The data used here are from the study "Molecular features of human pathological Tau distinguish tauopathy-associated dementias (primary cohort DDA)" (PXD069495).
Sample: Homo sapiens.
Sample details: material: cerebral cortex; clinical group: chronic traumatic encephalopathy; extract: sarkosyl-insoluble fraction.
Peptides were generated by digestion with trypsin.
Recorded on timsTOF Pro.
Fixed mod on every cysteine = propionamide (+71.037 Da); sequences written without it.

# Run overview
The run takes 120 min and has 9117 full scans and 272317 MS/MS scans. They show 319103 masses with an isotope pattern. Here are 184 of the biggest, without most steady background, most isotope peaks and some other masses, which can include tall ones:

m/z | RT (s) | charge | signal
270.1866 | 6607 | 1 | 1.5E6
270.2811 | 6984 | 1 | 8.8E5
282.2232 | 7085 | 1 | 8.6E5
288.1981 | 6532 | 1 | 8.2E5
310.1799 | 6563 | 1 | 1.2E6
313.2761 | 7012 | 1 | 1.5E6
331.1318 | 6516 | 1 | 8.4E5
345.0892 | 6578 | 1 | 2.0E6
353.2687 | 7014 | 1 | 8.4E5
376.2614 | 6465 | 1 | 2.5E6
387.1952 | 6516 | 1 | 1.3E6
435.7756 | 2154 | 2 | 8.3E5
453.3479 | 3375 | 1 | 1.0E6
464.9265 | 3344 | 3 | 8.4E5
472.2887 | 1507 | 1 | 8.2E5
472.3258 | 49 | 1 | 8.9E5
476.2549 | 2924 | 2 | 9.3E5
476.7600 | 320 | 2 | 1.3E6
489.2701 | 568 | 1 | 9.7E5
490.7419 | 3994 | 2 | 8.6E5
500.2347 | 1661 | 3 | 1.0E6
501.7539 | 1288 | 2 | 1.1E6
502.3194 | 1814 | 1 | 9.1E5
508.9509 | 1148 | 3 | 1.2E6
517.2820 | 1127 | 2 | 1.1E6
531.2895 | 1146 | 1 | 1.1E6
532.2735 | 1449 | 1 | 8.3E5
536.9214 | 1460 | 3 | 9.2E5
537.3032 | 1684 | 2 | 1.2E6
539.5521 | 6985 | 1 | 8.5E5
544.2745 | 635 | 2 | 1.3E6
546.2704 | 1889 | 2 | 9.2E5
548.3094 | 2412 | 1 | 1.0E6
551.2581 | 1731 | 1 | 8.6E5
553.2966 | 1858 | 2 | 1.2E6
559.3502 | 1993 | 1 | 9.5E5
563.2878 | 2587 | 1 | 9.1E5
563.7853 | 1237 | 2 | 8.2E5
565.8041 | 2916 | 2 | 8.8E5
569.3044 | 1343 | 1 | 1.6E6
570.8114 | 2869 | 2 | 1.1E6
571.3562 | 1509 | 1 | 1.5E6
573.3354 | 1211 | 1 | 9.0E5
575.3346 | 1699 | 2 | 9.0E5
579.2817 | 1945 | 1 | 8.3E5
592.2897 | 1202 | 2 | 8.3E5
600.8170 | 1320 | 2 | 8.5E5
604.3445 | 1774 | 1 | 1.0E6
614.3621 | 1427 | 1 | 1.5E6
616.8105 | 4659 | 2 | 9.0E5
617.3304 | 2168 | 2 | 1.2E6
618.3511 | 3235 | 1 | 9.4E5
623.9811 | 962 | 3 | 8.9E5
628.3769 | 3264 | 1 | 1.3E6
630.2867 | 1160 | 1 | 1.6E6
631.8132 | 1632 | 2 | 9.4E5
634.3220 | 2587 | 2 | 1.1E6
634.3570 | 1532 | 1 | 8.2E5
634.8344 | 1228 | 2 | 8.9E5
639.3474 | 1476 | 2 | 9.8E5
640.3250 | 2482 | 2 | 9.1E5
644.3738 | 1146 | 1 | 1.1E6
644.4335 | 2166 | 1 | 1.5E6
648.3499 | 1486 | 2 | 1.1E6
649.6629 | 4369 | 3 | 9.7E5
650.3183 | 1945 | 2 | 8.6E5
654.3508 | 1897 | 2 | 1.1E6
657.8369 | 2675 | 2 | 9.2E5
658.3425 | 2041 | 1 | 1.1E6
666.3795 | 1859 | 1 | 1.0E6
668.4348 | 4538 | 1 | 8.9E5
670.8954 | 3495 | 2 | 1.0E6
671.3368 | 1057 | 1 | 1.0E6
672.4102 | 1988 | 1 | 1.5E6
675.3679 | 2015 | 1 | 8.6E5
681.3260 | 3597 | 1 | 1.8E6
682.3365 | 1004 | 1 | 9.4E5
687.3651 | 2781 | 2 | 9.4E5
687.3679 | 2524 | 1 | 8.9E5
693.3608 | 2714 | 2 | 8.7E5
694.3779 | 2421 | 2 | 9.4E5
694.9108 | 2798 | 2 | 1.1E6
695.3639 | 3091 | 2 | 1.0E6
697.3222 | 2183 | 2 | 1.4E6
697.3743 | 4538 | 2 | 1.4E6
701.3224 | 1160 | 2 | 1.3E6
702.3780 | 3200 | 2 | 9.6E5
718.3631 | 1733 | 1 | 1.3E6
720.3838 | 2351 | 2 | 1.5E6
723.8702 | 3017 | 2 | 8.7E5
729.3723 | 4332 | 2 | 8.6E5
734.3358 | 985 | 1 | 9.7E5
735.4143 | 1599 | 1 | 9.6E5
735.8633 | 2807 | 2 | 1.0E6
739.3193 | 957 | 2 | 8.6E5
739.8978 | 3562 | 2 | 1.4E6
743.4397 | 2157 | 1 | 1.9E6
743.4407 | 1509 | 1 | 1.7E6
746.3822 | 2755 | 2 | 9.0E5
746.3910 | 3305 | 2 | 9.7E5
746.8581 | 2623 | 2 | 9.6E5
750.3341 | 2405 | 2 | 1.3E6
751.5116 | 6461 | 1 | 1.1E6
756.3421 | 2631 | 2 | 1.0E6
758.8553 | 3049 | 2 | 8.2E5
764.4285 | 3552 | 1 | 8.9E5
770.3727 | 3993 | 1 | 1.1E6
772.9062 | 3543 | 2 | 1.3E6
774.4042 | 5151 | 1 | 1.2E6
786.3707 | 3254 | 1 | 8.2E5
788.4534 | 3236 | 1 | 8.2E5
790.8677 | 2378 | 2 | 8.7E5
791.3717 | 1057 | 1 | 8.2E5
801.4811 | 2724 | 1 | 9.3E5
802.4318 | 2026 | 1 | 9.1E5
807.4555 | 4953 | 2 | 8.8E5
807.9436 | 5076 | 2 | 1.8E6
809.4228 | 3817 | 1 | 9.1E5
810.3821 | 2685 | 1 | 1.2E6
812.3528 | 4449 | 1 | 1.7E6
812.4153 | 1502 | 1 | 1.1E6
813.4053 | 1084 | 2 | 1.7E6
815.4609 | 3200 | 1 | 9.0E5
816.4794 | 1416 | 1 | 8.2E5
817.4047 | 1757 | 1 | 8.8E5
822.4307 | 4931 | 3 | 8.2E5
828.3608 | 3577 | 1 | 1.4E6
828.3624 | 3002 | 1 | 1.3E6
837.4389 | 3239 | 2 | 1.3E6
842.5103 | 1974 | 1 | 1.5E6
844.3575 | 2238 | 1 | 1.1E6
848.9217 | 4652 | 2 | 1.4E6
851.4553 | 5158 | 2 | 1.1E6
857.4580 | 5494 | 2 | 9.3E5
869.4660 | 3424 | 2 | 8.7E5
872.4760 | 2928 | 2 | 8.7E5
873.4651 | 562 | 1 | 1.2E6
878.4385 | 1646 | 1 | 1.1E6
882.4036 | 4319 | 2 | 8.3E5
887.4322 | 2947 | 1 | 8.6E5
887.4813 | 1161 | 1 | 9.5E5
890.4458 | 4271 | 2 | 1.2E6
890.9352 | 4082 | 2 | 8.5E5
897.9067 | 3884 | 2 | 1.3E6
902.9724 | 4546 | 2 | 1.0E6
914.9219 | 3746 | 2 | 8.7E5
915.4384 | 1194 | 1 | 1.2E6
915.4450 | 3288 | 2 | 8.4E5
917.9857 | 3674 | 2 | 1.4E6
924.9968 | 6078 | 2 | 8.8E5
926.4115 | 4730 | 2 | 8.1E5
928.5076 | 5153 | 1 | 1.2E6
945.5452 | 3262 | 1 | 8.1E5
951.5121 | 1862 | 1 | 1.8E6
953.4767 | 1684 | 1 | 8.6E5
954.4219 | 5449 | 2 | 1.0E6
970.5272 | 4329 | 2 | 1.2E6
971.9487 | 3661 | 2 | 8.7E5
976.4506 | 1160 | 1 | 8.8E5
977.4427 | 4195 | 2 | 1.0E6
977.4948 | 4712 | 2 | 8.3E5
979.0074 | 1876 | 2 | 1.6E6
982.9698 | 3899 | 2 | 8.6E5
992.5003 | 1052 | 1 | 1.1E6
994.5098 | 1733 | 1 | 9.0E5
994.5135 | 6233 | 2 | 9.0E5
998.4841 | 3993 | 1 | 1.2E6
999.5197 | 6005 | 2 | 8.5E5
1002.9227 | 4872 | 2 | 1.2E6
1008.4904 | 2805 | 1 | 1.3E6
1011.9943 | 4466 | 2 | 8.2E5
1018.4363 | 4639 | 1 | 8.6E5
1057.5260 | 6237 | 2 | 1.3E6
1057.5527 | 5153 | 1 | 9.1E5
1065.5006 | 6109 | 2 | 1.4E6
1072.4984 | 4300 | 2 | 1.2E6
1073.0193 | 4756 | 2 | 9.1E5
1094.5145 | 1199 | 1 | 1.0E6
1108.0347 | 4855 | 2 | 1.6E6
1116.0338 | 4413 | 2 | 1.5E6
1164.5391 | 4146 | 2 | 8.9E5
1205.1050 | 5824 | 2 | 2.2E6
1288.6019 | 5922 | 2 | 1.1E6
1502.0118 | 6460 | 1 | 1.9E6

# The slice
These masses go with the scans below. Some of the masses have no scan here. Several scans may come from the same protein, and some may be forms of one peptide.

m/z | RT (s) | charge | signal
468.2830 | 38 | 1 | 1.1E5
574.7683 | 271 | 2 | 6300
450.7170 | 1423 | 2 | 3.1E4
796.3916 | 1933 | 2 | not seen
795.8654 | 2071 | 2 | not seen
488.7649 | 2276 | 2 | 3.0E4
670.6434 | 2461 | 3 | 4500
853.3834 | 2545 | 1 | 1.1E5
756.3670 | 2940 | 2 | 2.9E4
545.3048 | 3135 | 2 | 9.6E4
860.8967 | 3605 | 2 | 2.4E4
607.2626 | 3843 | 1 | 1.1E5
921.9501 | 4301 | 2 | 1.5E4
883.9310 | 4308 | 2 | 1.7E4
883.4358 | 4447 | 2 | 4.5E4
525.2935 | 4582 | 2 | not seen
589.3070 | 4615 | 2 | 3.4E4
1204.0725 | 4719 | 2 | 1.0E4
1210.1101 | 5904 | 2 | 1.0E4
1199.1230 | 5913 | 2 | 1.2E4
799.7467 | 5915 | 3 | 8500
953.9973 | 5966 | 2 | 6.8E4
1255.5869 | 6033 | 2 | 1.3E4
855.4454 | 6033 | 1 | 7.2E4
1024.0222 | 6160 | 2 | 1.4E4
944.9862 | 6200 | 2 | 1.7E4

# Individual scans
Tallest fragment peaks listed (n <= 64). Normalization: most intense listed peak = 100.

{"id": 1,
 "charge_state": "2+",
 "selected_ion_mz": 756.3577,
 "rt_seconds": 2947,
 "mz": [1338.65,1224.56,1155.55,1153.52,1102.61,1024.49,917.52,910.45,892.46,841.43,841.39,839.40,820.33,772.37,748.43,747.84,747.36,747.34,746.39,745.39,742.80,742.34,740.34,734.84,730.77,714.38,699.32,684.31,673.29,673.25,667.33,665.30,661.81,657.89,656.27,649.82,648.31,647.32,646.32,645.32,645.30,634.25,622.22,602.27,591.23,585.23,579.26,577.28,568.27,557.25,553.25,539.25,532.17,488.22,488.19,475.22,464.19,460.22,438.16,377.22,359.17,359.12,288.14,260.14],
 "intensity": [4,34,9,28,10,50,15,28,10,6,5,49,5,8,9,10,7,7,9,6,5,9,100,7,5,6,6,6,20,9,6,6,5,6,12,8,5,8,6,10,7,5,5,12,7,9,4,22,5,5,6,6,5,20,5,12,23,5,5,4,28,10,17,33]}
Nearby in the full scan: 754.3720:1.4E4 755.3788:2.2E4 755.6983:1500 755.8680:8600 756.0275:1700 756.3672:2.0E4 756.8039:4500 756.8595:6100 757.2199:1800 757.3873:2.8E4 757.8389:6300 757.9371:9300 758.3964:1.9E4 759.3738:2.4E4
Peaks accounted for: [(260.14, "a_2"), (288.14, "b_2"), (359.17, "b_3"), (460.22, "a_4"), (464.19, "y_3"), (488.22, "b_4"), (568.27, "y_9-H2O++"), (577.28, "y_4"), (585.23, "b_5-NH3"), (602.27, "b_5"), (645.30, "a_6"), (656.27, "b_6-NH3"), (673.29, "b_6"), (740.34, "y_5"), (747.34, "prec-H2O++"), (747.84, "prec-NH3++"), (772.37, "b_7"), (839.40, "y_6"), (910.45, "y_7"), (1024.49, "y_8"), (1153.52, "y_9"), (1224.56, "y_10")]
Sequences that fit: {"CLAENAVYLCDR": "99%"}
From: Ubiquitin carboxyl-terminal hydrolase 9X (USP9X, Q93008) (or a close relative)

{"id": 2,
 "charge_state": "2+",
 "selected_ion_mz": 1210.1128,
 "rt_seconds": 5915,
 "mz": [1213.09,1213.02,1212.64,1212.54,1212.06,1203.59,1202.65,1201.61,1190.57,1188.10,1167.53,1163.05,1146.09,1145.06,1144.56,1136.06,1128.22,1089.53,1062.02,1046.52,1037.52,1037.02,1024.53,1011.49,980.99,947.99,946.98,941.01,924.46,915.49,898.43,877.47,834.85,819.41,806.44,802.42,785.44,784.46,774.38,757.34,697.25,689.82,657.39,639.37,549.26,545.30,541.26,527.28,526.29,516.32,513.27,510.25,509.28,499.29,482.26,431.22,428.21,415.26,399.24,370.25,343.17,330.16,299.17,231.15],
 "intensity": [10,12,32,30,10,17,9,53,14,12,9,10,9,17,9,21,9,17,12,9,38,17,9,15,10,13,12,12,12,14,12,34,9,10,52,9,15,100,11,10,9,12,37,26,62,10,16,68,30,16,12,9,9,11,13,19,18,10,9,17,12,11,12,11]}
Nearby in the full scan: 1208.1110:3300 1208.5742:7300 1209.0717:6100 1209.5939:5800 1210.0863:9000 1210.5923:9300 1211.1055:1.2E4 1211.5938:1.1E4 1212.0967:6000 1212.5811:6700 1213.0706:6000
Peaks accounted for: [(299.17, "b_3"), (330.16, "y_3-NH3"), (509.28, "b_5-H2O"), (510.25, "b_5-NH3"), (527.28, "b_5"), (784.46, "y_7"), (1190.57, "b_12"), (1201.61, "prec-NH3++"), (1212.64, "y_11-NH3")]
Sequences that fit: {"ALNVEPDGTGLTCSLAPNIISQL and a sodium ion in place of a proton (+21.982 Da), position not fixed by the fragments": "40%"}
From: Peroxiredoxin-5, mitochondrial (PRDX5, P30044), if the peptide is right

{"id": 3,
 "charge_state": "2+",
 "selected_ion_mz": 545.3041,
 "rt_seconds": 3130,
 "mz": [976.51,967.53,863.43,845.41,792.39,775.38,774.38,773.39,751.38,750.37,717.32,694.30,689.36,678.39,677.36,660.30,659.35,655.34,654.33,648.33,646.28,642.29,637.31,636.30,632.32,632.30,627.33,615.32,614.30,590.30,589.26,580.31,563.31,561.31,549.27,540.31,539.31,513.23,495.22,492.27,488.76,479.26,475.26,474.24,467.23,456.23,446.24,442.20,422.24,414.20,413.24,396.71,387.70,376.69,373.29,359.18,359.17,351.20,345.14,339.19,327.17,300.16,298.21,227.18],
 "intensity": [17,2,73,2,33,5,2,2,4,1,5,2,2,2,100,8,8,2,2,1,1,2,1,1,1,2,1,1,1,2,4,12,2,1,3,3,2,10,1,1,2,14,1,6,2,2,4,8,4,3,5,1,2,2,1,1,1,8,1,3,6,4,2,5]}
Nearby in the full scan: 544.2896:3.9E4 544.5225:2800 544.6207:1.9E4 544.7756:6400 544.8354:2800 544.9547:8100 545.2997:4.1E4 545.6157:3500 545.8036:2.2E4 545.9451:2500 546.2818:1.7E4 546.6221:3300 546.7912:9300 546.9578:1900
Peaks accounted for: [(227.18, "b_2"), (298.21, "b_3"), (300.16, "internal LAD"), (327.17, "internal PTGA"), (339.19, "y_7++"), (351.20, "y_3"), (387.70, "y_8-H2O++"), (413.24, "b_4"), (422.24, "y_4"), (474.24, "internal PTGAF"), (479.26, "y_5"), (488.76, "y_10++"), (580.31, "y_6"), (659.35, "y_7-H2O"), (677.36, "y_7"), (774.38, "y_8-H2O"), (792.39, "y_8"), (845.41, "y_9-H2O"), (863.43, "y_9"), (976.51, "y_10")]
Sequences that fit: {"LLADPTGAFGK": "99%"}
From: Peroxiredoxin-5, mitochondrial (PRDX5, P30044)

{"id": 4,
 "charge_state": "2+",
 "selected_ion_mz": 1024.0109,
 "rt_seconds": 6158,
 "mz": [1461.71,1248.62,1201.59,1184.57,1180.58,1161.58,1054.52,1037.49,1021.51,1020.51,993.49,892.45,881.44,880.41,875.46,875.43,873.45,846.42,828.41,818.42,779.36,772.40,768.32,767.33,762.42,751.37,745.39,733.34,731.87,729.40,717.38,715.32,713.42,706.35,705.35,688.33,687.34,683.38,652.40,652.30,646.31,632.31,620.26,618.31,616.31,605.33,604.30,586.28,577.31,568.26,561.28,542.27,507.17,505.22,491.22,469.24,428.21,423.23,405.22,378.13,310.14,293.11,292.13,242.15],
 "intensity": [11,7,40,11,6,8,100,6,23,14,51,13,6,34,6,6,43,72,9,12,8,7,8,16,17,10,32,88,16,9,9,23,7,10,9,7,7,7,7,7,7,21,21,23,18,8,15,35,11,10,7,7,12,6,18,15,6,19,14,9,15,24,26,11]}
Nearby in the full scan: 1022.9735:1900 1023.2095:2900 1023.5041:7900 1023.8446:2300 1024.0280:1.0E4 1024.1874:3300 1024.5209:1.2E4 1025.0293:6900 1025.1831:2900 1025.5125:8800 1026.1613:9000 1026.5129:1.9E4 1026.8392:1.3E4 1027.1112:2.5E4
Peaks accounted for: [(242.15, "internal LQ"), (293.11, "y_2-NH3"), (310.14, "y_2"), (378.13, "internal DDF"), (405.22, "y_3-H2O"), (423.23, "y_3"), (469.24, "internal PASNV"), (491.22, "internal IDDF"), (568.26, "b_5-H2O"), (586.28, "b_5"), (632.31, "internal PASNVY"), (715.32, "b_6-H2O"), (733.34, "b_6"), (818.42, "a_7"), (828.41, "b_7-H2O"), (846.42, "b_7"), (993.49, "b_8"), (1037.49, "y_9-NH3"), (1054.52, "y_9"), (1161.58, "b_10"), (1184.57, "y_10-NH3"), (1201.59, "y_10"), (1248.62, "b_11"), (1461.71, "b_13")]
Sequences that fit: {"ELIDDFIFPASNVYLQY": "99%"}
From: Ubiquitin carboxyl-terminal hydrolase 9X (USP9X, Q93008)

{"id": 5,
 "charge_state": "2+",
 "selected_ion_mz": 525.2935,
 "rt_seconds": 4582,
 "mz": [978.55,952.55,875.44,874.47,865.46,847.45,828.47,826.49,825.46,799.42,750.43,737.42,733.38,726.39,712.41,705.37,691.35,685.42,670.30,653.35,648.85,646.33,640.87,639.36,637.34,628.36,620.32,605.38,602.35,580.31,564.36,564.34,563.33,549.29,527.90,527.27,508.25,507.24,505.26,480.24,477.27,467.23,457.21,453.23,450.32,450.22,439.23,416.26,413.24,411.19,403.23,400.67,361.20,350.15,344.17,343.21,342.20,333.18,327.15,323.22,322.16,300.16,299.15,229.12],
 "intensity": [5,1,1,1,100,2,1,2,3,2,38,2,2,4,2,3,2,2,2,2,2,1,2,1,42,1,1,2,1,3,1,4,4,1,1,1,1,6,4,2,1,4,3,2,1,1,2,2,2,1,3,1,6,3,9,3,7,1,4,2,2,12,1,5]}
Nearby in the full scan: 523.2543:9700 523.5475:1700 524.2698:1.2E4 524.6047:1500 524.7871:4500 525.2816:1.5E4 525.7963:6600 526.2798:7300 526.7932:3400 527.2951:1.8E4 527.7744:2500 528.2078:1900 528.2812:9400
Peaks accounted for: [(229.12, "internal ID"), (300.16, "b_3"), (322.16, "internal YW-CO"), (342.20, "internal IDL"), (344.17, "y_2-NH3"), (350.15, "internal YW"), (361.20, "y_2"), (413.24, "b_4"), (505.26, "internal DLLY"), (507.24, "y_3-NH3"), (620.32, "y_4-NH3"), (637.34, "y_4"), (750.43, "y_5"), (847.45, "y_6-H2O"), (865.46, "y_6"), (978.55, "y_7")]
Sequences that fit: {"AIDLLYWR": "90%"}
From: Reticulon-1 (RTN1, Q16799)

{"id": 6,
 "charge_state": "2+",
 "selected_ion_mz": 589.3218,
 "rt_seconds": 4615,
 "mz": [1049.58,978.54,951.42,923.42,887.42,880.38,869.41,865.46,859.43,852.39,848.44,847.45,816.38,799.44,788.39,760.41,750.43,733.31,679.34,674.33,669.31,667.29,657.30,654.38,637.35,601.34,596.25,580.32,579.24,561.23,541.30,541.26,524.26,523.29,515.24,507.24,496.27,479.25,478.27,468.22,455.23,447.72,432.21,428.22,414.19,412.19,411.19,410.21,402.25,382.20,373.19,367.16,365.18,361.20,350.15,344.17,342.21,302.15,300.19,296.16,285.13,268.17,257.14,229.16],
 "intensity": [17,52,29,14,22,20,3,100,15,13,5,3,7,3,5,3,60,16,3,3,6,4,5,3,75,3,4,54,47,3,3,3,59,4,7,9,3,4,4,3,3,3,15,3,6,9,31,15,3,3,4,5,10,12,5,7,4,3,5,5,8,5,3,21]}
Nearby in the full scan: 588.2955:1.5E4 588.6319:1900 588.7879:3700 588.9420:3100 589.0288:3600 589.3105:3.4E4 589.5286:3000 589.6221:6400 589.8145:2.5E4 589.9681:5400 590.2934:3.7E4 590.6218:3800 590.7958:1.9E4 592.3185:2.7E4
Relative to scan 5, the neutral mass is about 128.06 Da heavier. The peaks in common include that scan's y_2, y_4, y_5, y_6 and y_7. Moved by the same mass: scan 5's b_3 to 428.22 (b_4 here), b_4 to 541.30 (b_5 here).
Peaks accounted for: [(296.16, "b_3-NH3"), (344.17, "y_2-NH3"), (361.20, "y_2"), (410.21, "b_4-H2O"), (411.19, "b_4-NH3"), (428.22, "b_4"), (507.24, "y_3-NH3"), (523.29, "b_5-H2O"), (524.26, "y_3"), (541.30, "b_5"), (580.32, "prec-H2O++"), (637.35, "y_4"), (654.38, "b_6"), (750.43, "y_5"), (799.44, "b_7-H2O"), (847.45, "y_6-H2O"), (848.44, "y_6-NH3"), (865.46, "y_6"), (978.54, "y_7"), (1049.58, "y_8")]
Sequences that fit: {"QAIDLLYWR": "99%"}
From: a variant or close relative of Reticulon-1 (RTN1, Q16799)

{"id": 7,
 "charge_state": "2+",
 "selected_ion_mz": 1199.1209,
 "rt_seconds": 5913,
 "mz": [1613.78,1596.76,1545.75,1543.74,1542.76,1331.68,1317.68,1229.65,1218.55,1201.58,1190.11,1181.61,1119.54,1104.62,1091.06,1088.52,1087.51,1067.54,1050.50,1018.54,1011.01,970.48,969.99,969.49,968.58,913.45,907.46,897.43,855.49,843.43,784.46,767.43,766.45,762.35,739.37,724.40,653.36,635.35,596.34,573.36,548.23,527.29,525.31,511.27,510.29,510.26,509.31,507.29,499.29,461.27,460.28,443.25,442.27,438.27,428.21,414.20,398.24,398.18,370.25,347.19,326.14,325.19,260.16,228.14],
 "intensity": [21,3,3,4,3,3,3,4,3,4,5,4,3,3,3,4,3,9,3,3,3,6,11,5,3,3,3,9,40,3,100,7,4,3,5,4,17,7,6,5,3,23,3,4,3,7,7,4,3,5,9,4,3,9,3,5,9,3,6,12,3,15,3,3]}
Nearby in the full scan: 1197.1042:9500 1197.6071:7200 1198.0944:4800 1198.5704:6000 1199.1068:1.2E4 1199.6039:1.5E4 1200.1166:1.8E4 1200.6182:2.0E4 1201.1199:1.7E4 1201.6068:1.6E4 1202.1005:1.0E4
Peaks accounted for: [(260.16, "y_2"), (325.19, "internal PNI"), (347.19, "y_3"), (370.25, "a_4"), (398.24, "b_4"), (438.27, "internal PNII"), (442.27, "y_4-H2O"), (443.25, "y_4-NH3"), (460.28, "y_4"), (510.26, "b_5-NH3"), (525.31, "internal PNIIS"), (527.29, "b_5"), (573.36, "y_5"), (653.36, "internal PNIISQ"), (739.37, "b_7"), (766.45, "y_7-H2O"), (767.43, "y_7-NH3"), (784.46, "y_7"), (855.49, "y_8"), (897.43, "b_9"), (968.58, "y_9"), (1050.50, "b_11-NH3"), (1067.54, "b_11"), (1190.11, "prec-H2O++"), (1229.65, "y_11"), (1542.76, "b_15"), (1596.76, "b_16-NH3"), (1613.78, "b_16")]
Sequences that fit: {"ALNVEPDGTGLTCSLAPNIISQL": "99%"}
From: Peroxiredoxin-5, mitochondrial (PRDX5, P30044)

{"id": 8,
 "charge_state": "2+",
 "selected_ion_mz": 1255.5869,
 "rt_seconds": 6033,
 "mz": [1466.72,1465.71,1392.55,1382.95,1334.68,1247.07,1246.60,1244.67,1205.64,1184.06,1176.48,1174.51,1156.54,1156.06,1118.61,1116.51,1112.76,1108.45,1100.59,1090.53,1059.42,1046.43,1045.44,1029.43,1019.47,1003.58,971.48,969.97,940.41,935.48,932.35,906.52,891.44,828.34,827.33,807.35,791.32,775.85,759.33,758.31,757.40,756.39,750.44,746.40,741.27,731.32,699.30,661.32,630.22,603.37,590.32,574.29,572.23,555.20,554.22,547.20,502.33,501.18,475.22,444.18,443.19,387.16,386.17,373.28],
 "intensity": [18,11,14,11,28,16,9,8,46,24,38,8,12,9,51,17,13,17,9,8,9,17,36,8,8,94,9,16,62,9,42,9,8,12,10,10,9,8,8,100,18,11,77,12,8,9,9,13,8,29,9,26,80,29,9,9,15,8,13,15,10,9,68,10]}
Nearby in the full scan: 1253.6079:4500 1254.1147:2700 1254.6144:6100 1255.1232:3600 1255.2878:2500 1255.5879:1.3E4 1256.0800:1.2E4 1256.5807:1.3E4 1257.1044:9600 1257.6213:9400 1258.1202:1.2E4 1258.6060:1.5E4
Peaks accounted for: [(373.28, "y_3"), (386.17, "b_4"), (443.19, "b_5"), (444.18, "internal AGEW"), (502.33, "y_4"), (547.20, "internal GEWC"), (554.22, "b_6-H2O"), (555.20, "b_6-NH3"), (572.23, "b_6"), (603.37, "y_5"), (750.44, "y_6"), (758.31, "b_7"), (906.52, "y_8"), (932.35, "b_8"), (969.97, "y_16++"), (1003.58, "y_9"), (1045.44, "b_9"), (1100.59, "y_10-H2O"), (1118.61, "y_10"), (1176.48, "b_10"), (1184.06, "y_21++"), (1205.64, "y_11"), (1246.60, "prec-H2O++"), (1247.07, "prec-NH3++"), (1334.68, "y_12"), (1392.55, "b_12"), (1465.71, "y_13")]
Sequences that fit: {"(ac)-TGNAGEWCLMESDPGVFTELIK": "99%"}
From: Ubiquitin carboxyl-terminal hydrolase isozyme L5 (UCHL5, Q9Y5K5)

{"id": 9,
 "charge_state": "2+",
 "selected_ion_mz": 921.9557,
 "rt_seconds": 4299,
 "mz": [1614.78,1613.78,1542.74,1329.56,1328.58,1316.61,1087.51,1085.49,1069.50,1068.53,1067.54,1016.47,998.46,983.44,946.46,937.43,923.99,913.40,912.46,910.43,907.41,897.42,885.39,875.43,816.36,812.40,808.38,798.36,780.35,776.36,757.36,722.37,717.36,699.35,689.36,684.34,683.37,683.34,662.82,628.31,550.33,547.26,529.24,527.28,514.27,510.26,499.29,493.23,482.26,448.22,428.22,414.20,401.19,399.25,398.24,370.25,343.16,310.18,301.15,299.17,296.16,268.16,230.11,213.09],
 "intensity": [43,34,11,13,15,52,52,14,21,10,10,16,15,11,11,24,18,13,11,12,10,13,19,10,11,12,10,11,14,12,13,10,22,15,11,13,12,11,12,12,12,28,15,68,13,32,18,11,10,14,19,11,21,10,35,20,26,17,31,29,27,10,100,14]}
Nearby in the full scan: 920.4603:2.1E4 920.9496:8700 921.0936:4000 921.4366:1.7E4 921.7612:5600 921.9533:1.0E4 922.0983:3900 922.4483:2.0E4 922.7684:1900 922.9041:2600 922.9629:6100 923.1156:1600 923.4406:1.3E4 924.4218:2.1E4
Relative to scan 7, this peptide measures about 554.33 Da lighter. Shared peaks include scan 7's b_4, b_5, b_9, b_11, b_15 and b_16.
Peaks accounted for: [(213.09, "y_2-NH3"), (230.11, "y_2"), (299.17, "b_3"), (301.15, "y_3"), (343.16, "internal NVE"), (370.25, "a_4"), (398.24, "b_4"), (510.26, "b_5-NH3"), (527.28, "b_5"), (776.36, "y_7"), (897.42, "b_9"), (937.43, "b_10-NH3"), (946.46, "y_9"), (1067.54, "b_11"), (1068.53, "b_11 iso1"), (1087.51, "y_11-NH3"), (1316.61, "y_13"), (1542.74, "b_15"), (1613.78, "b_16"), (1614.78, "b_16 iso1")]
Sequences that fit: {"ALNVEPDGTGLTCSLAPN": "90%"}
From: Peroxiredoxin-5, mitochondrial (PRDX5, P30044)

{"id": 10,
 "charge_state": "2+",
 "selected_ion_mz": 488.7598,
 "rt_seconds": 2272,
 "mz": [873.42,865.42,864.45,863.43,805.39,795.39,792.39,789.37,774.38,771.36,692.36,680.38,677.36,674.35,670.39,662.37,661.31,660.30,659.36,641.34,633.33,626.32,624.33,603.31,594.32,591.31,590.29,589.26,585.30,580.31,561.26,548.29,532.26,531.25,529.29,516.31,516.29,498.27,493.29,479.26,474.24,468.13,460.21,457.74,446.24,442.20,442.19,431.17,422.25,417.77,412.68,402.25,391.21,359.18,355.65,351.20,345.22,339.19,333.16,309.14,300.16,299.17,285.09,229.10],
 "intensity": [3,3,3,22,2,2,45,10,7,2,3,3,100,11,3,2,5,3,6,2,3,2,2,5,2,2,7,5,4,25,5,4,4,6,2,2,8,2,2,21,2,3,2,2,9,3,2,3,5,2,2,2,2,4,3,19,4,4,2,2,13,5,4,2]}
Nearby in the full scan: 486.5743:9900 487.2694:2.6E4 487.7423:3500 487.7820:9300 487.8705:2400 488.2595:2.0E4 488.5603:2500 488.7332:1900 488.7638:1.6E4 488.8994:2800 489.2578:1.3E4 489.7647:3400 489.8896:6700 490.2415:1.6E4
Against scan 3, this peptide measures about 113.09 Da lighter. Recurring here: that scan's y_3, y_4, y_5, y_6, y_7, y_7++, y_8 and y_9. Shifted by that mass: that scan's b_4 to 300.16 (b_3 here).
Peaks accounted for: [(300.16, "b_3"), (333.16, "internal GAFG"), (339.19, "y_7++"), (351.20, "y_3"), (422.25, "y_4"), (474.24, "internal PTGAF"), (479.26, "y_5"), (580.31, "y_6"), (626.32, "b_7"), (659.36, "y_7-H2O"), (677.36, "y_7"), (774.38, "y_8-H2O"), (792.39, "y_8"), (863.43, "y_9")]
Sequences that fit: {"LADPTGAFGK": "99%"}
From: Peroxiredoxin-5, mitochondrial (PRDX5, P30044)

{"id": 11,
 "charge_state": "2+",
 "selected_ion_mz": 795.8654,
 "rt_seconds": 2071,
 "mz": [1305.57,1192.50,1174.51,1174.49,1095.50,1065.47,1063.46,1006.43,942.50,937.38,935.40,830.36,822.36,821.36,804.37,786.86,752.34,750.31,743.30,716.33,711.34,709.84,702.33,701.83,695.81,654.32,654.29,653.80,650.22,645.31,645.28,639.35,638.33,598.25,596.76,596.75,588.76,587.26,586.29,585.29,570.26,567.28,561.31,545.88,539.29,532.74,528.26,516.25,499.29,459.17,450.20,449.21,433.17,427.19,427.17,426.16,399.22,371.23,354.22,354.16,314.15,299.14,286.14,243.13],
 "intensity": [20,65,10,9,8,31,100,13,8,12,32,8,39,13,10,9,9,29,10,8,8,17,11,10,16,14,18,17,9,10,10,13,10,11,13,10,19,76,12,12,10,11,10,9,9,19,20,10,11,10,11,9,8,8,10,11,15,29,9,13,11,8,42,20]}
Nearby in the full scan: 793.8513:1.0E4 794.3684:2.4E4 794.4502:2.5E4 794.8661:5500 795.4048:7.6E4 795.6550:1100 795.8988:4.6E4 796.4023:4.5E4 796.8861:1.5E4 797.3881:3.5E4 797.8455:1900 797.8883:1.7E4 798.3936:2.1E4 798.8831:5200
Peaks accounted for: [(243.13, "internal LE"), (286.14, "b_3"), (399.22, "b_4"), (433.17, "y_3-NH3"), (450.20, "y_3"), (528.26, "b_5"), (567.28, "b_6-H2O"), (585.29, "b_6"), (587.26, "y_4"), (596.76, "y_10++"), (638.33, "b_7-H2O"), (709.84, "y_12++"), (750.31, "y_5"), (786.86, "prec-H2O++"), (821.36, "y_6"), (935.40, "y_7"), (1006.43, "y_8"), (1063.46, "y_9"), (1174.49, "y_10-H2O"), (1192.50, "y_10"), (1305.57, "y_11")]
Sequences that fit: {"GDLLEGANAYHCEK": "99%"}
From: Ubiquitin carboxyl-terminal hydrolase 9X (USP9X, Q93008) (or a close relative)

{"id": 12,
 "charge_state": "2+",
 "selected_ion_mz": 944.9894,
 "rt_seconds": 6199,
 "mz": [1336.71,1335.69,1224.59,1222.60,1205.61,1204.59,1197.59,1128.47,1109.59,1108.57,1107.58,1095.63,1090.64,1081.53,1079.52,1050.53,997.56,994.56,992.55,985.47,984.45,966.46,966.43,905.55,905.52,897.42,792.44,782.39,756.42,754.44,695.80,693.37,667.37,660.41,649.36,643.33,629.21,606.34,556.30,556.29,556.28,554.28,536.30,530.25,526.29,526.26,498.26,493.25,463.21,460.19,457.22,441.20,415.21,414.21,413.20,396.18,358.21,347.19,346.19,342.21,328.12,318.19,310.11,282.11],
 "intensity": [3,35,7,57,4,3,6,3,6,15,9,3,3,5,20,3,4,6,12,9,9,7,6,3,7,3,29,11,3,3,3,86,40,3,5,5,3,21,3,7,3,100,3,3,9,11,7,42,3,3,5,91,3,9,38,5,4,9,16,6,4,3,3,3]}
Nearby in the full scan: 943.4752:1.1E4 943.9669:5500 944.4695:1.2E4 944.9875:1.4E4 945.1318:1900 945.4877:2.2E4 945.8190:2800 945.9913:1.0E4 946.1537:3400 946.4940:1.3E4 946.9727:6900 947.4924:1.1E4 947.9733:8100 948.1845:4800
Peaks accounted for: [(328.12, "b_3"), (346.19, "y_3"), (413.20, "a_4"), (441.20, "b_4"), (493.25, "y_4"), (554.28, "b_5"), (606.34, "y_5"), (649.36, "b_6-H2O"), (667.37, "b_6"), (693.37, "y_6"), (782.39, "b_7"), (792.44, "y_7"), (897.42, "b_8"), (905.52, "y_8"), (966.43, "b_9-H2O"), (984.45, "b_9"), (992.55, "y_9"), (1079.52, "b_10-H2O"), (1107.58, "y_10"), (1204.59, "y_11-H2O"), (1205.61, "y_11-H2O iso1"), (1222.60, "y_11"), (1335.69, "y_12")]
Sequences that fit: {"(pyro)-ETDLLLDDSLVSIFGNR": "75%"}
From: Peroxiredoxin-5, mitochondrial (PRDX5, P30044), if the peptide is right

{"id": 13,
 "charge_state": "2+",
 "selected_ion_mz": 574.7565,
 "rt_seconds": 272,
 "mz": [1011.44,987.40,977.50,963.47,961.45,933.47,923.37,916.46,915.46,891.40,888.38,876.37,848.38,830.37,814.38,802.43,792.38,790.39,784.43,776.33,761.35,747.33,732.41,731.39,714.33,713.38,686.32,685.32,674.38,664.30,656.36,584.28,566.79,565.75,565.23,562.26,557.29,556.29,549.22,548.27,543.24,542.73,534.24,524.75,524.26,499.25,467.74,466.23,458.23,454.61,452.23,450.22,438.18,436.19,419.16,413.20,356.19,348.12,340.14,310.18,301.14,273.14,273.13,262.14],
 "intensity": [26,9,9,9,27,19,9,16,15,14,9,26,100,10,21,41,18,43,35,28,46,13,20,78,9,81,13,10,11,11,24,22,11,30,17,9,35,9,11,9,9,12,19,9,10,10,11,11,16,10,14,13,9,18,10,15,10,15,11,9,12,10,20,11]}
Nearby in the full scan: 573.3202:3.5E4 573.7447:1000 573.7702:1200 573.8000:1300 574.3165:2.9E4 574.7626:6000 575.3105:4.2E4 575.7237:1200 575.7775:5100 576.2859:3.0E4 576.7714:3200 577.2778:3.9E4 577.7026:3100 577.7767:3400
Peaks accounted for: [(262.14, "y_2"), (273.13, "a_2"), (413.20, "internal SPVE"), (419.16, "y_3-NH3"), (436.19, "y_3"), (556.29, "a_5"), (565.23, "y_4"), (565.75, "prec-H2O++"), (584.28, "b_5"), (664.30, "y_5"), (761.35, "y_6"), (830.37, "y_7-H2O"), (848.38, "y_7"), (1011.44, "y_8")]
Sequences that fit: {"HYSPVECDK": "99%"}
From: Disks large homolog 2 (DLG2, Q15700)

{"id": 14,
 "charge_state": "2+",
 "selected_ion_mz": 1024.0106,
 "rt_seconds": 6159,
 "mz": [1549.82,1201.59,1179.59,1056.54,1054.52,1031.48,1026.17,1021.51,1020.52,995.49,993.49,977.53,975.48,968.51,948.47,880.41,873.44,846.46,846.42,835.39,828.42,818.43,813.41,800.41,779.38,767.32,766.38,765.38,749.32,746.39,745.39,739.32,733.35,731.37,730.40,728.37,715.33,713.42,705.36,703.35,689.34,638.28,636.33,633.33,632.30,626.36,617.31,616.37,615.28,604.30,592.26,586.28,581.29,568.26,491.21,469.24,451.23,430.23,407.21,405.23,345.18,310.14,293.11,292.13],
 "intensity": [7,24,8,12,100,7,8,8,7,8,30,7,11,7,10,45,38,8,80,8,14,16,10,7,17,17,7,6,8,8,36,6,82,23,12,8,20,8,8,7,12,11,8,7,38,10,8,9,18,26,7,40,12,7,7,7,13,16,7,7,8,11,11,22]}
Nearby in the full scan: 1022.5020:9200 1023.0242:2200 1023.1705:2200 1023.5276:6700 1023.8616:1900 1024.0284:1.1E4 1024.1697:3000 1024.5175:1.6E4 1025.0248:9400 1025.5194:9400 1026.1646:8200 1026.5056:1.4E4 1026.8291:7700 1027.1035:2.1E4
The same precursor as scan 4 and at about the same time. Recurring here: scan 4's b_5, b_6, b_7, b_8, y_2, y_9 and y_10.
Peaks accounted for: [(292.13, "y_2-H2O"), (293.11, "y_2-NH3"), (310.14, "y_2"), (469.24, "internal PASNV"), (491.21, "internal IDDF"), (568.26, "b_5-H2O"), (586.28, "b_5"), (632.30, "internal PASNVY"), (715.33, "b_6-H2O"), (733.35, "b_6"), (818.43, "a_7"), (828.42, "b_7-H2O"), (846.42, "b_7"), (975.48, "b_8-H2O"), (993.49, "b_8"), (1054.52, "y_9"), (1201.59, "y_10")]
Sequences that fit: {"ELIDDFIFPASNVYLQY": "90%"}
From: Ubiquitin carboxyl-terminal hydrolase 9X (USP9X, Q93008)

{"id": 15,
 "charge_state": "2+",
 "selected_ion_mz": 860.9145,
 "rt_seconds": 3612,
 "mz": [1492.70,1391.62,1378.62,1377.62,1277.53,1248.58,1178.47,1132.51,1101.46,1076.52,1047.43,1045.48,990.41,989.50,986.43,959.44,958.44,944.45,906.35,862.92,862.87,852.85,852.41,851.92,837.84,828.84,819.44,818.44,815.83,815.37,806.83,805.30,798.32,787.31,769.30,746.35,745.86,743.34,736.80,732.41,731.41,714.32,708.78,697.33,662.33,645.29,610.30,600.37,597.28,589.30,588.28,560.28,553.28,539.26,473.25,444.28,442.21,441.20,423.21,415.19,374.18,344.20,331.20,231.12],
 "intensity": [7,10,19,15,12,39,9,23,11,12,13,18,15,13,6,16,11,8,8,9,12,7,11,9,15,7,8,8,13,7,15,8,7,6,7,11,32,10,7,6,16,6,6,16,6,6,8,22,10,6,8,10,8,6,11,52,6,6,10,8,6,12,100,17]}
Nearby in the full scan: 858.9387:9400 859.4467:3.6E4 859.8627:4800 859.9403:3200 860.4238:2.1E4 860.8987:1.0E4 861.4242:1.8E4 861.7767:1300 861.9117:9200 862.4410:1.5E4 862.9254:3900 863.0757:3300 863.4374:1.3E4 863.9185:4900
Peaks accounted for: [(231.12, "b_2"), (331.20, "y_3"), (344.20, "b_3"), (374.18, "internal MLE"), (444.28, "y_4"), (473.25, "b_4"), (600.37, "y_6"), (645.29, "b_6"), (714.32, "b_7-H2O"), (731.41, "y_7"), (745.86, "y_14++"), (852.41, "prec-NH3++"), (989.50, "y_9"), (990.41, "b_9"), (1076.52, "y_10"), (1178.47, "b_11"), (1248.58, "y_12"), (1277.53, "b_12"), (1377.62, "y_13"), (1378.62, "y_13 iso1")]
Sequences that fit: {"VMLEGDSEEMGVIPSK": "99%"}
From: Disks large homolog 2 (DLG2, Q15700)

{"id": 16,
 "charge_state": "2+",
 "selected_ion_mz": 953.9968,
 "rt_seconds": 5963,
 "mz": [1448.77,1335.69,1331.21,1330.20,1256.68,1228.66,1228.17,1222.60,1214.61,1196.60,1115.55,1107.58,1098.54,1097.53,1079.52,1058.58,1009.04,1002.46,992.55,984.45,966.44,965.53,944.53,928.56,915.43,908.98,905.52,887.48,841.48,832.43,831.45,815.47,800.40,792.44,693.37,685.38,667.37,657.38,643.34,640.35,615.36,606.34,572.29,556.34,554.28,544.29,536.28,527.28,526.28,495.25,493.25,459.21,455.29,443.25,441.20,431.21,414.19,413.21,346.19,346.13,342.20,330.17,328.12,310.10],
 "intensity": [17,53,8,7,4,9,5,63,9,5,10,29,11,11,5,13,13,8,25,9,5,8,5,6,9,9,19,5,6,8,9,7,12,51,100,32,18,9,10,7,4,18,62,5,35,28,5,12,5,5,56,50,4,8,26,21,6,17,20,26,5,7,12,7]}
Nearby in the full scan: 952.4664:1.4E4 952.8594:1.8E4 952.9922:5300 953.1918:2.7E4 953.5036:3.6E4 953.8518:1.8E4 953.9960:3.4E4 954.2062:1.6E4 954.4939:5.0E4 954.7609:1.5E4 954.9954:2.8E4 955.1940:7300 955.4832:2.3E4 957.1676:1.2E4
Peaks accounted for: [(328.12, "b_3-H2O"), (342.20, "internal DLL"), (346.13, "b_3"), (346.19, "y_3"), (431.21, "a_4"), (441.20, "b_4-H2O"), (443.25, "internal TDLL"), (455.29, "internal DLLL"), (459.21, "b_4"), (493.25, "y_4"), (544.29, "a_5"), (572.29, "b_5"), (606.34, "y_5"), (657.38, "a_6"), (667.37, "b_6-H2O"), (685.38, "b_6"), (693.37, "y_6"), (792.44, "y_7"), (800.40, "b_7"), (905.52, "y_8"), (915.43, "b_8"), (984.45, "b_9-H2O"), (992.55, "y_9"), (1002.46, "b_9"), (1097.53, "b_10-H2O"), (1098.54, "b_10-H2O iso1"), (1107.58, "y_10"), (1115.55, "b_10"), (1196.60, "b_11-H2O"), (1214.61, "b_11"), (1222.60, "y_11"), (1335.69, "y_12"), (1448.77, "y_13")]
Sequences that fit: {"ETDLLLDDSLVSIFGNR": "99%"}
From: Peroxiredoxin-5, mitochondrial (PRDX5, P30044)

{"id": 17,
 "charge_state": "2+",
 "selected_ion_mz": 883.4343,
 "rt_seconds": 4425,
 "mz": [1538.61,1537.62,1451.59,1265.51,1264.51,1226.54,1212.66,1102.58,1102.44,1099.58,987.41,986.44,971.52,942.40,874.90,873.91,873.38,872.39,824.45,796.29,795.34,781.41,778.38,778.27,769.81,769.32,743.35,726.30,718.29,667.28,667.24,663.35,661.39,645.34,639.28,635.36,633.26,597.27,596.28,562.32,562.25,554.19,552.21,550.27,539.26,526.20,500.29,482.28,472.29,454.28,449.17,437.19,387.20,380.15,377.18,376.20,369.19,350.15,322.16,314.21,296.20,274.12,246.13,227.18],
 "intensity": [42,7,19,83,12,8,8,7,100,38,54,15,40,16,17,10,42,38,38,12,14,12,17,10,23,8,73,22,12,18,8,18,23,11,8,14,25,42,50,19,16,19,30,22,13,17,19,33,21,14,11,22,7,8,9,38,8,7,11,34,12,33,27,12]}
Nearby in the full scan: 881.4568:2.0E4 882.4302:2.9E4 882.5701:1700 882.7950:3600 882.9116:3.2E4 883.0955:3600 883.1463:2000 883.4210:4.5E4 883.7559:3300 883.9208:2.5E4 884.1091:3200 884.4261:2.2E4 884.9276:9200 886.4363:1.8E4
Peaks accounted for: [(380.15, "b_3"), (526.20, "a_4"), (554.19, "b_4"), (562.32, "y_5"), (639.28, "a_5"), (661.39, "y_6"), (667.28, "b_5"), (795.34, "b_6"), (824.45, "y_7"), (942.40, "b_7"), (971.52, "y_8"), (1099.58, "y_9"), (1212.66, "y_10")]
Sequences that fit: {"YTDCLQFYVNSTLK": "99%"}
From: Reticulon-1 (RTN1, Q16799)
Another precursor seems to contribute: LISWYDNEFGYSNR (2+), giving b_2 227.18, b_3 314.21, y_3 376.20, b_4 500.29, y_4 539.26, y_5 596.28, b_5 663.35, y_6 743.35, b_6 778.38, y_7 872.39, y_8 986.44

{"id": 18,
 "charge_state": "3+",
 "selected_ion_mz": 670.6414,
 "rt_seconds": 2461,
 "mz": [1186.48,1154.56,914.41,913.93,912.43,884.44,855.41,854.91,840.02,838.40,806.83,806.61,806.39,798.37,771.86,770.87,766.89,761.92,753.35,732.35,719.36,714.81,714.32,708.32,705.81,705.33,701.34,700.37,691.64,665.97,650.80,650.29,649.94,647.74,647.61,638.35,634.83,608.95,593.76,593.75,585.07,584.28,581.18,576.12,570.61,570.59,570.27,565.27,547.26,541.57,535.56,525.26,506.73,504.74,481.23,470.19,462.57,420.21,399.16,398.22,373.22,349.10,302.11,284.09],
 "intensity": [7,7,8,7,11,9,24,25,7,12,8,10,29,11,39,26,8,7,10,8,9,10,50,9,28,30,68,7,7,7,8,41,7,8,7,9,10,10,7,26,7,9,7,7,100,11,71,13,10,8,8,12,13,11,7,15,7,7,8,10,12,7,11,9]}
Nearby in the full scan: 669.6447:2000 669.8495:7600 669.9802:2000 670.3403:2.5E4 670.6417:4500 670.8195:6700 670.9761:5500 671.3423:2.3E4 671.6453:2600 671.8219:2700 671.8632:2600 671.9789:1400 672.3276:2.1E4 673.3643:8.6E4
Peaks accounted for: [(284.09, "b_3-H2O"), (349.10, "internal CC"), (373.22, "y_3"), (399.16, "b_4"), (470.19, "b_5"), (506.73, "y_8++"), (547.26, "y_4"), (565.27, "b_6-H2O"), (570.27, "y_14+++"), (570.61, "y_14+++ iso1"), (593.75, "y_9++"), (650.29, "y_10++"), (701.34, "y_6"), (705.33, "y_11-H2O++"), (705.81, "y_11-NH3++"), (714.32, "y_11++"), (770.87, "y_12++"), (806.39, "y_13++"), (838.40, "y_7"), (854.91, "y_14++"), (912.43, "y_15++"), (1186.48, "y_9")]
Sequences that fit: {"GEDPALQICCHPGCTPR": "99%"}
From: Arylsulfatase A (ARSA, P15289)

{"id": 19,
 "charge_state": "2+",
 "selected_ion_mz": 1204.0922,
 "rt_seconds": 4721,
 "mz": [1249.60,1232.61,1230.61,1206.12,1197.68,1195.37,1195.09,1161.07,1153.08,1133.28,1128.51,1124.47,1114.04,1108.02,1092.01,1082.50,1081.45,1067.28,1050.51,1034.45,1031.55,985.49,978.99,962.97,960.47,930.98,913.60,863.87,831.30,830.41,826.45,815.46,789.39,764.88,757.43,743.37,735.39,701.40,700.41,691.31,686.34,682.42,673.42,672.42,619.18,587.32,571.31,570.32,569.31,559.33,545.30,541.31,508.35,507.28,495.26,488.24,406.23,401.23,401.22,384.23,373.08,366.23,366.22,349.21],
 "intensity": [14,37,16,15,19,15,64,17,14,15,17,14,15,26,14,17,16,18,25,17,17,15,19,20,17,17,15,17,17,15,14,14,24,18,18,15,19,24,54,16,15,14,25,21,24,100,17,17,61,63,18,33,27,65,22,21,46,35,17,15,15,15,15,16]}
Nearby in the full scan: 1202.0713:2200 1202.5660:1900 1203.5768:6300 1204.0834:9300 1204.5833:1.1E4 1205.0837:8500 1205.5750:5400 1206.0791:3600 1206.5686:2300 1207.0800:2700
Peaks accounted for: [(349.21, "y_3"), (401.22, "b_3"), (406.23, "y_4"), (507.28, "y_5"), (559.33, "a_5"), (569.31, "b_5-H2O"), (587.32, "b_5"), (700.41, "b_6"), (735.39, "y_7"), (757.43, "b_7"), (960.47, "y_18++"), (1050.51, "y_9"), (1082.50, "y_20-NH3++"), (1195.09, "prec-H2O++"), (1249.60, "y_11")]
Sequences that fit: {"LLCSVIGGTDQAQWEDITGTTK": "99%"}
From: Ankyrin-1 (ANK1, P16157)

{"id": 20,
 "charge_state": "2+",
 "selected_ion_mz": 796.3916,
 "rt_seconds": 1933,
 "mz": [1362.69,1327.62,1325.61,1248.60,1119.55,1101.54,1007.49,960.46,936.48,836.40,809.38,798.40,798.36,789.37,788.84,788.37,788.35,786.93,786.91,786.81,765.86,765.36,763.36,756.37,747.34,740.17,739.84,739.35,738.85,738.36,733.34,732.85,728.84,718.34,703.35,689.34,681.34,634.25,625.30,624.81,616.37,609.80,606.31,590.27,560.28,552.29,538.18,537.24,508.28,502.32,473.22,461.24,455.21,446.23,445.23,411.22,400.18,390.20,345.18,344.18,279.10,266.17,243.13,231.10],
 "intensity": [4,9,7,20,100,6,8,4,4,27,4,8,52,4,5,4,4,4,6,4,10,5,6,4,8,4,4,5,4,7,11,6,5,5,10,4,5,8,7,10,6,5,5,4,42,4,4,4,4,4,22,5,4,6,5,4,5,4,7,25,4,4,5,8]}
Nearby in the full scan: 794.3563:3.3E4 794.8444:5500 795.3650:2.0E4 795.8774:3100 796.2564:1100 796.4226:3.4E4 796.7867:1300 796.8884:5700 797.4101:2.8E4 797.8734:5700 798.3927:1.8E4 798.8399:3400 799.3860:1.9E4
Peaks accounted for: [(243.13, "internal EI"), (344.18, "b_3"), (445.23, "a_4"), (455.21, "b_4-H2O"), (473.22, "b_4"), (560.28, "y_10++"), (606.31, "y_5"), (624.81, "y_11++"), (681.34, "y_12++"), (689.34, "y_6-H2O"), (738.36, "b_7-H2O"), (756.37, "b_7"), (836.40, "y_7"), (1101.54, "y_10-H2O"), (1119.55, "y_10"), (1248.60, "y_11")]
Sequences that fit: {"TEIEPSVETTTQEK": "90%"}
From: Reticulon-1 (RTN1, Q16799)

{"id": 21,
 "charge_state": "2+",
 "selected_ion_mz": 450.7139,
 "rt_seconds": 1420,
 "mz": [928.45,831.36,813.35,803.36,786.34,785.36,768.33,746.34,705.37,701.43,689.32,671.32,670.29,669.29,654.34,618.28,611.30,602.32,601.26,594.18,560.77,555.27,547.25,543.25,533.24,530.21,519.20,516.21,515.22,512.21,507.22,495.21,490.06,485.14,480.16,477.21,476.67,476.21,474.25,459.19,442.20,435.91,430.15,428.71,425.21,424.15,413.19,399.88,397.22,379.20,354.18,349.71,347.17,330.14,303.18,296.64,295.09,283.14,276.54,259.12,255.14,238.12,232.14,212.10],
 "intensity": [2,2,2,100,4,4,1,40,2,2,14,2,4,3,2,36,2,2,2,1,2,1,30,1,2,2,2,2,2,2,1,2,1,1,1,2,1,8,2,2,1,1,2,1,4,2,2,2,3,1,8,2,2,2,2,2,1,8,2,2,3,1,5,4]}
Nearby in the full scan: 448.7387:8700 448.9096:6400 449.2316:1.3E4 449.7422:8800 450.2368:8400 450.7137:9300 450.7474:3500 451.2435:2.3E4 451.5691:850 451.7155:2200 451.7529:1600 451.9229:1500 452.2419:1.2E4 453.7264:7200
Peaks accounted for: [(212.10, "b_3"), (232.14, "y_2"), (255.14, "a_4"), (283.14, "b_4"), (330.14, "y_3-NH3"), (347.17, "y_3"), (354.18, "b_5"), (397.22, "a_6"), (425.21, "b_6"), (442.20, "prec-NH3++"), (476.21, "y_4"), (547.25, "y_5"), (601.26, "y_6-NH3"), (618.28, "y_6"), (669.29, "b_8"), (671.32, "y_7-H2O"), (689.32, "y_7"), (746.34, "y_8"), (785.36, "y_9-H2O"), (786.34, "y_9-NH3"), (803.36, "y_9")]
Sequences that fit: {"PGGAAAEDGR": "99%"}
From: Disks large homolog 2 (DLG2, Q15700)

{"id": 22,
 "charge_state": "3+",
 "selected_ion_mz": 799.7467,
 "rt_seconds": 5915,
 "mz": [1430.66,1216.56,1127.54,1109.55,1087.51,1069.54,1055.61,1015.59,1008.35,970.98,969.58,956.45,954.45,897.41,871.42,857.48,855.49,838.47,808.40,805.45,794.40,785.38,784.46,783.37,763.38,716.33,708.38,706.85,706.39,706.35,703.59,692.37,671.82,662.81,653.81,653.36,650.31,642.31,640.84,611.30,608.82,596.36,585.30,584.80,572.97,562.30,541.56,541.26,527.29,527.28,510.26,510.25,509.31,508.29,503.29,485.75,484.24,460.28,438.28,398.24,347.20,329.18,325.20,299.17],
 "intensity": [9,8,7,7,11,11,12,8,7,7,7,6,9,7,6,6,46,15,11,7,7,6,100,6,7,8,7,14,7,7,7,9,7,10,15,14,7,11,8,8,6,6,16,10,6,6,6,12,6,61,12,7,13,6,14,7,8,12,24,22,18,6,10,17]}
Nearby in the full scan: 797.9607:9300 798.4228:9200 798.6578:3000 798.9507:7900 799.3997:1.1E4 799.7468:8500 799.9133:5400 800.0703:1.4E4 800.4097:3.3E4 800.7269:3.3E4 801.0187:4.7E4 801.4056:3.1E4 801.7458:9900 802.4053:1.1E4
The same neutral mass as scan 7, in a different charge state and at about the same time. The peaks in common include that scan's b_4, b_5, y_3, y_4, y_7 and y_8.
Peaks accounted for: [(299.17, "b_3"), (329.18, "y_3-H2O"), (347.20, "y_3"), (398.24, "b_4"), (460.28, "y_4"), (510.25, "b_5-NH3"), (527.28, "b_5"), (541.26, "internal PDGTGL"), (653.36, "internal PNIISQ"), (784.46, "y_7"), (838.47, "y_8-NH3"), (855.49, "y_8"), (954.45, "b_10"), (1055.61, "y_10")]
Sequences that fit: {"ALNVEPDGTGLTCSLAPNIISQL": "90%"}
From: Peroxiredoxin-5, mitochondrial (PRDX5, P30044)

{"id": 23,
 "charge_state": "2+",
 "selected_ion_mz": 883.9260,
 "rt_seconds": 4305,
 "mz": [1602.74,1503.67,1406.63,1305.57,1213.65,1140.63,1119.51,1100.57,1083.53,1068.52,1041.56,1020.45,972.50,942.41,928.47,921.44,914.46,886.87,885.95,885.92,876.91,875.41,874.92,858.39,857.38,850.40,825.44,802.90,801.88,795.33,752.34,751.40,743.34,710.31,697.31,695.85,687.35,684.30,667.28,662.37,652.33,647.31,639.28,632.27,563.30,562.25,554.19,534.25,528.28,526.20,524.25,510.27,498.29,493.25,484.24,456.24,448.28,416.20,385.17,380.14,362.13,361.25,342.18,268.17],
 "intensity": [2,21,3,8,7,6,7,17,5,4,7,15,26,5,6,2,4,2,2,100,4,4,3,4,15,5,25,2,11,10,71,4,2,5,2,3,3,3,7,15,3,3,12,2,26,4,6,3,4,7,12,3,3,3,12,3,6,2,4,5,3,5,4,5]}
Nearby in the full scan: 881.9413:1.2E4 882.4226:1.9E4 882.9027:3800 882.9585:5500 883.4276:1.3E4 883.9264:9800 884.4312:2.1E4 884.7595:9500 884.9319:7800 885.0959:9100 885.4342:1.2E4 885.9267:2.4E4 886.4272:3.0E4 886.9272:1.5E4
Compared with scan 17, this peptide measures about 0.98 Da heavier. Shared peaks include that scan's b_3, b_4, b_5, b_6 and b_7. Shifted by that mass: scan 17's y_5 to 563.30, y_6 to 662.37, y_7 to 825.44, y_8 to 972.50, y_9 to 1100.57.
Peaks accounted for: [(361.25, "y_3"), (362.13, "b_3-H2O"), (380.14, "b_3"), (416.20, "internal CLQ"), (448.28, "y_4"), (526.20, "a_4"), (554.19, "b_4"), (563.30, "y_5"), (639.28, "a_5"), (662.37, "y_6"), (667.28, "b_5"), (743.34, "y_12-NH3++"), (795.33, "b_6"), (825.44, "y_7"), (874.92, "prec-H2O++"), (875.41, "prec-NH3++"), (942.41, "b_7"), (972.50, "y_8"), (1083.53, "y_9-NH3"), (1100.57, "y_9"), (1213.65, "y_10")]
Sequences that fit: {"YTDCLQFYVN(deam)STLK": "99%"}
From: Reticulon-1 (RTN1, Q16799)

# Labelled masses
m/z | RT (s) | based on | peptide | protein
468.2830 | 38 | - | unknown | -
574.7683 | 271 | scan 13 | HYSPVECDK | DLG2
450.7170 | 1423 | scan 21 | PGGAAAEDGR | DLG2
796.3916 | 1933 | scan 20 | TEIEPSVETTTQEK | RTN1
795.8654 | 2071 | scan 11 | GDLLEGANAYHCEK | USP9X (or a close relative)
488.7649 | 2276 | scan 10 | LADPTGAFGK | PRDX5
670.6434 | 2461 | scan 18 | GEDPALQICCHPGCTPR | ARSA
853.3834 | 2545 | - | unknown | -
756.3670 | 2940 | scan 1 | CLAENAVYLCDR | USP9X (or a close relative)
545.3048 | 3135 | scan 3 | LLADPTGAFGK | PRDX5
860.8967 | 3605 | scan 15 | VMLEGDSEEMGVIPSK | DLG2
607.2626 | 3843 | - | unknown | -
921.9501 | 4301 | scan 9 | ALNVEPDGTGLTCSLAPN | PRDX5
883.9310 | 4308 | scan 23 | YTDCLQFYVN(deam)STLK | RTN1
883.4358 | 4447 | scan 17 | YTDCLQFYVNSTLK | RTN1
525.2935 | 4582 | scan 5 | AIDLLYWR | RTN1
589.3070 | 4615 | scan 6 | QAIDLLYWR | a variant or close relative of RTN1
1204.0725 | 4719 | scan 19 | LLCSVIGGTDQAQWEDITGTTK | ANK1
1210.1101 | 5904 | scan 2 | ALNVEPDGTGLTCSLAPNIISQL and a sodium ion in place of a proton (+21.982 Da), position not fixed by the fragments (only a guess) | PRDX5, if the peptide is right
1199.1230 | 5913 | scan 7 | ALNVEPDGTGLTCSLAPNIISQL | PRDX5
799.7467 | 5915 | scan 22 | ALNVEPDGTGLTCSLAPNIISQL | PRDX5
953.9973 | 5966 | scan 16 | ETDLLLDDSLVSIFGNR | PRDX5
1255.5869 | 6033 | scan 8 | (ac)-TGNAGEWCLMESDPGVFTELIK | UCHL5
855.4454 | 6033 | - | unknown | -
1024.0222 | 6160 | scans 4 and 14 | ELIDDFIFPASNVYLQY | USP9X
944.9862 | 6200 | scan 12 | (pyro)-ETDLLLDDSLVSIFGNR (uncertain) | PRDX5, if the peptide is right

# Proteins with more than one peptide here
- Scans 1, 4, 11 and 14: 3 peptides of Ubiquitin carboxyl-terminal hydrolase 9X (USP9X, Q93008). These scans cover residues 683-694, 1461-1477 and 1760-1773 of its 2554 residues. 2 of the peptides could also come from a close relative.
- Scans 3, 7, 9, 10, 16 and 22: 5 peptides of Peroxiredoxin-5, mitochondrial (PRDX5, P30044). These scans cover residues 149-176 and 192-214 of its 214 residues. Scans 2 and 12 may belong here too.
- Scans 5, 6, 17, 20 and 23: 4 peptides of Reticulon-1 (RTN1, Q16799) or of its close relatives.
- Scans 13, 15 and 21: 3 peptides of Disks large homolog 2 (DLG2, Q15700). These scans cover residues 134-143, 363-371 and 584-599 of its 870 residues.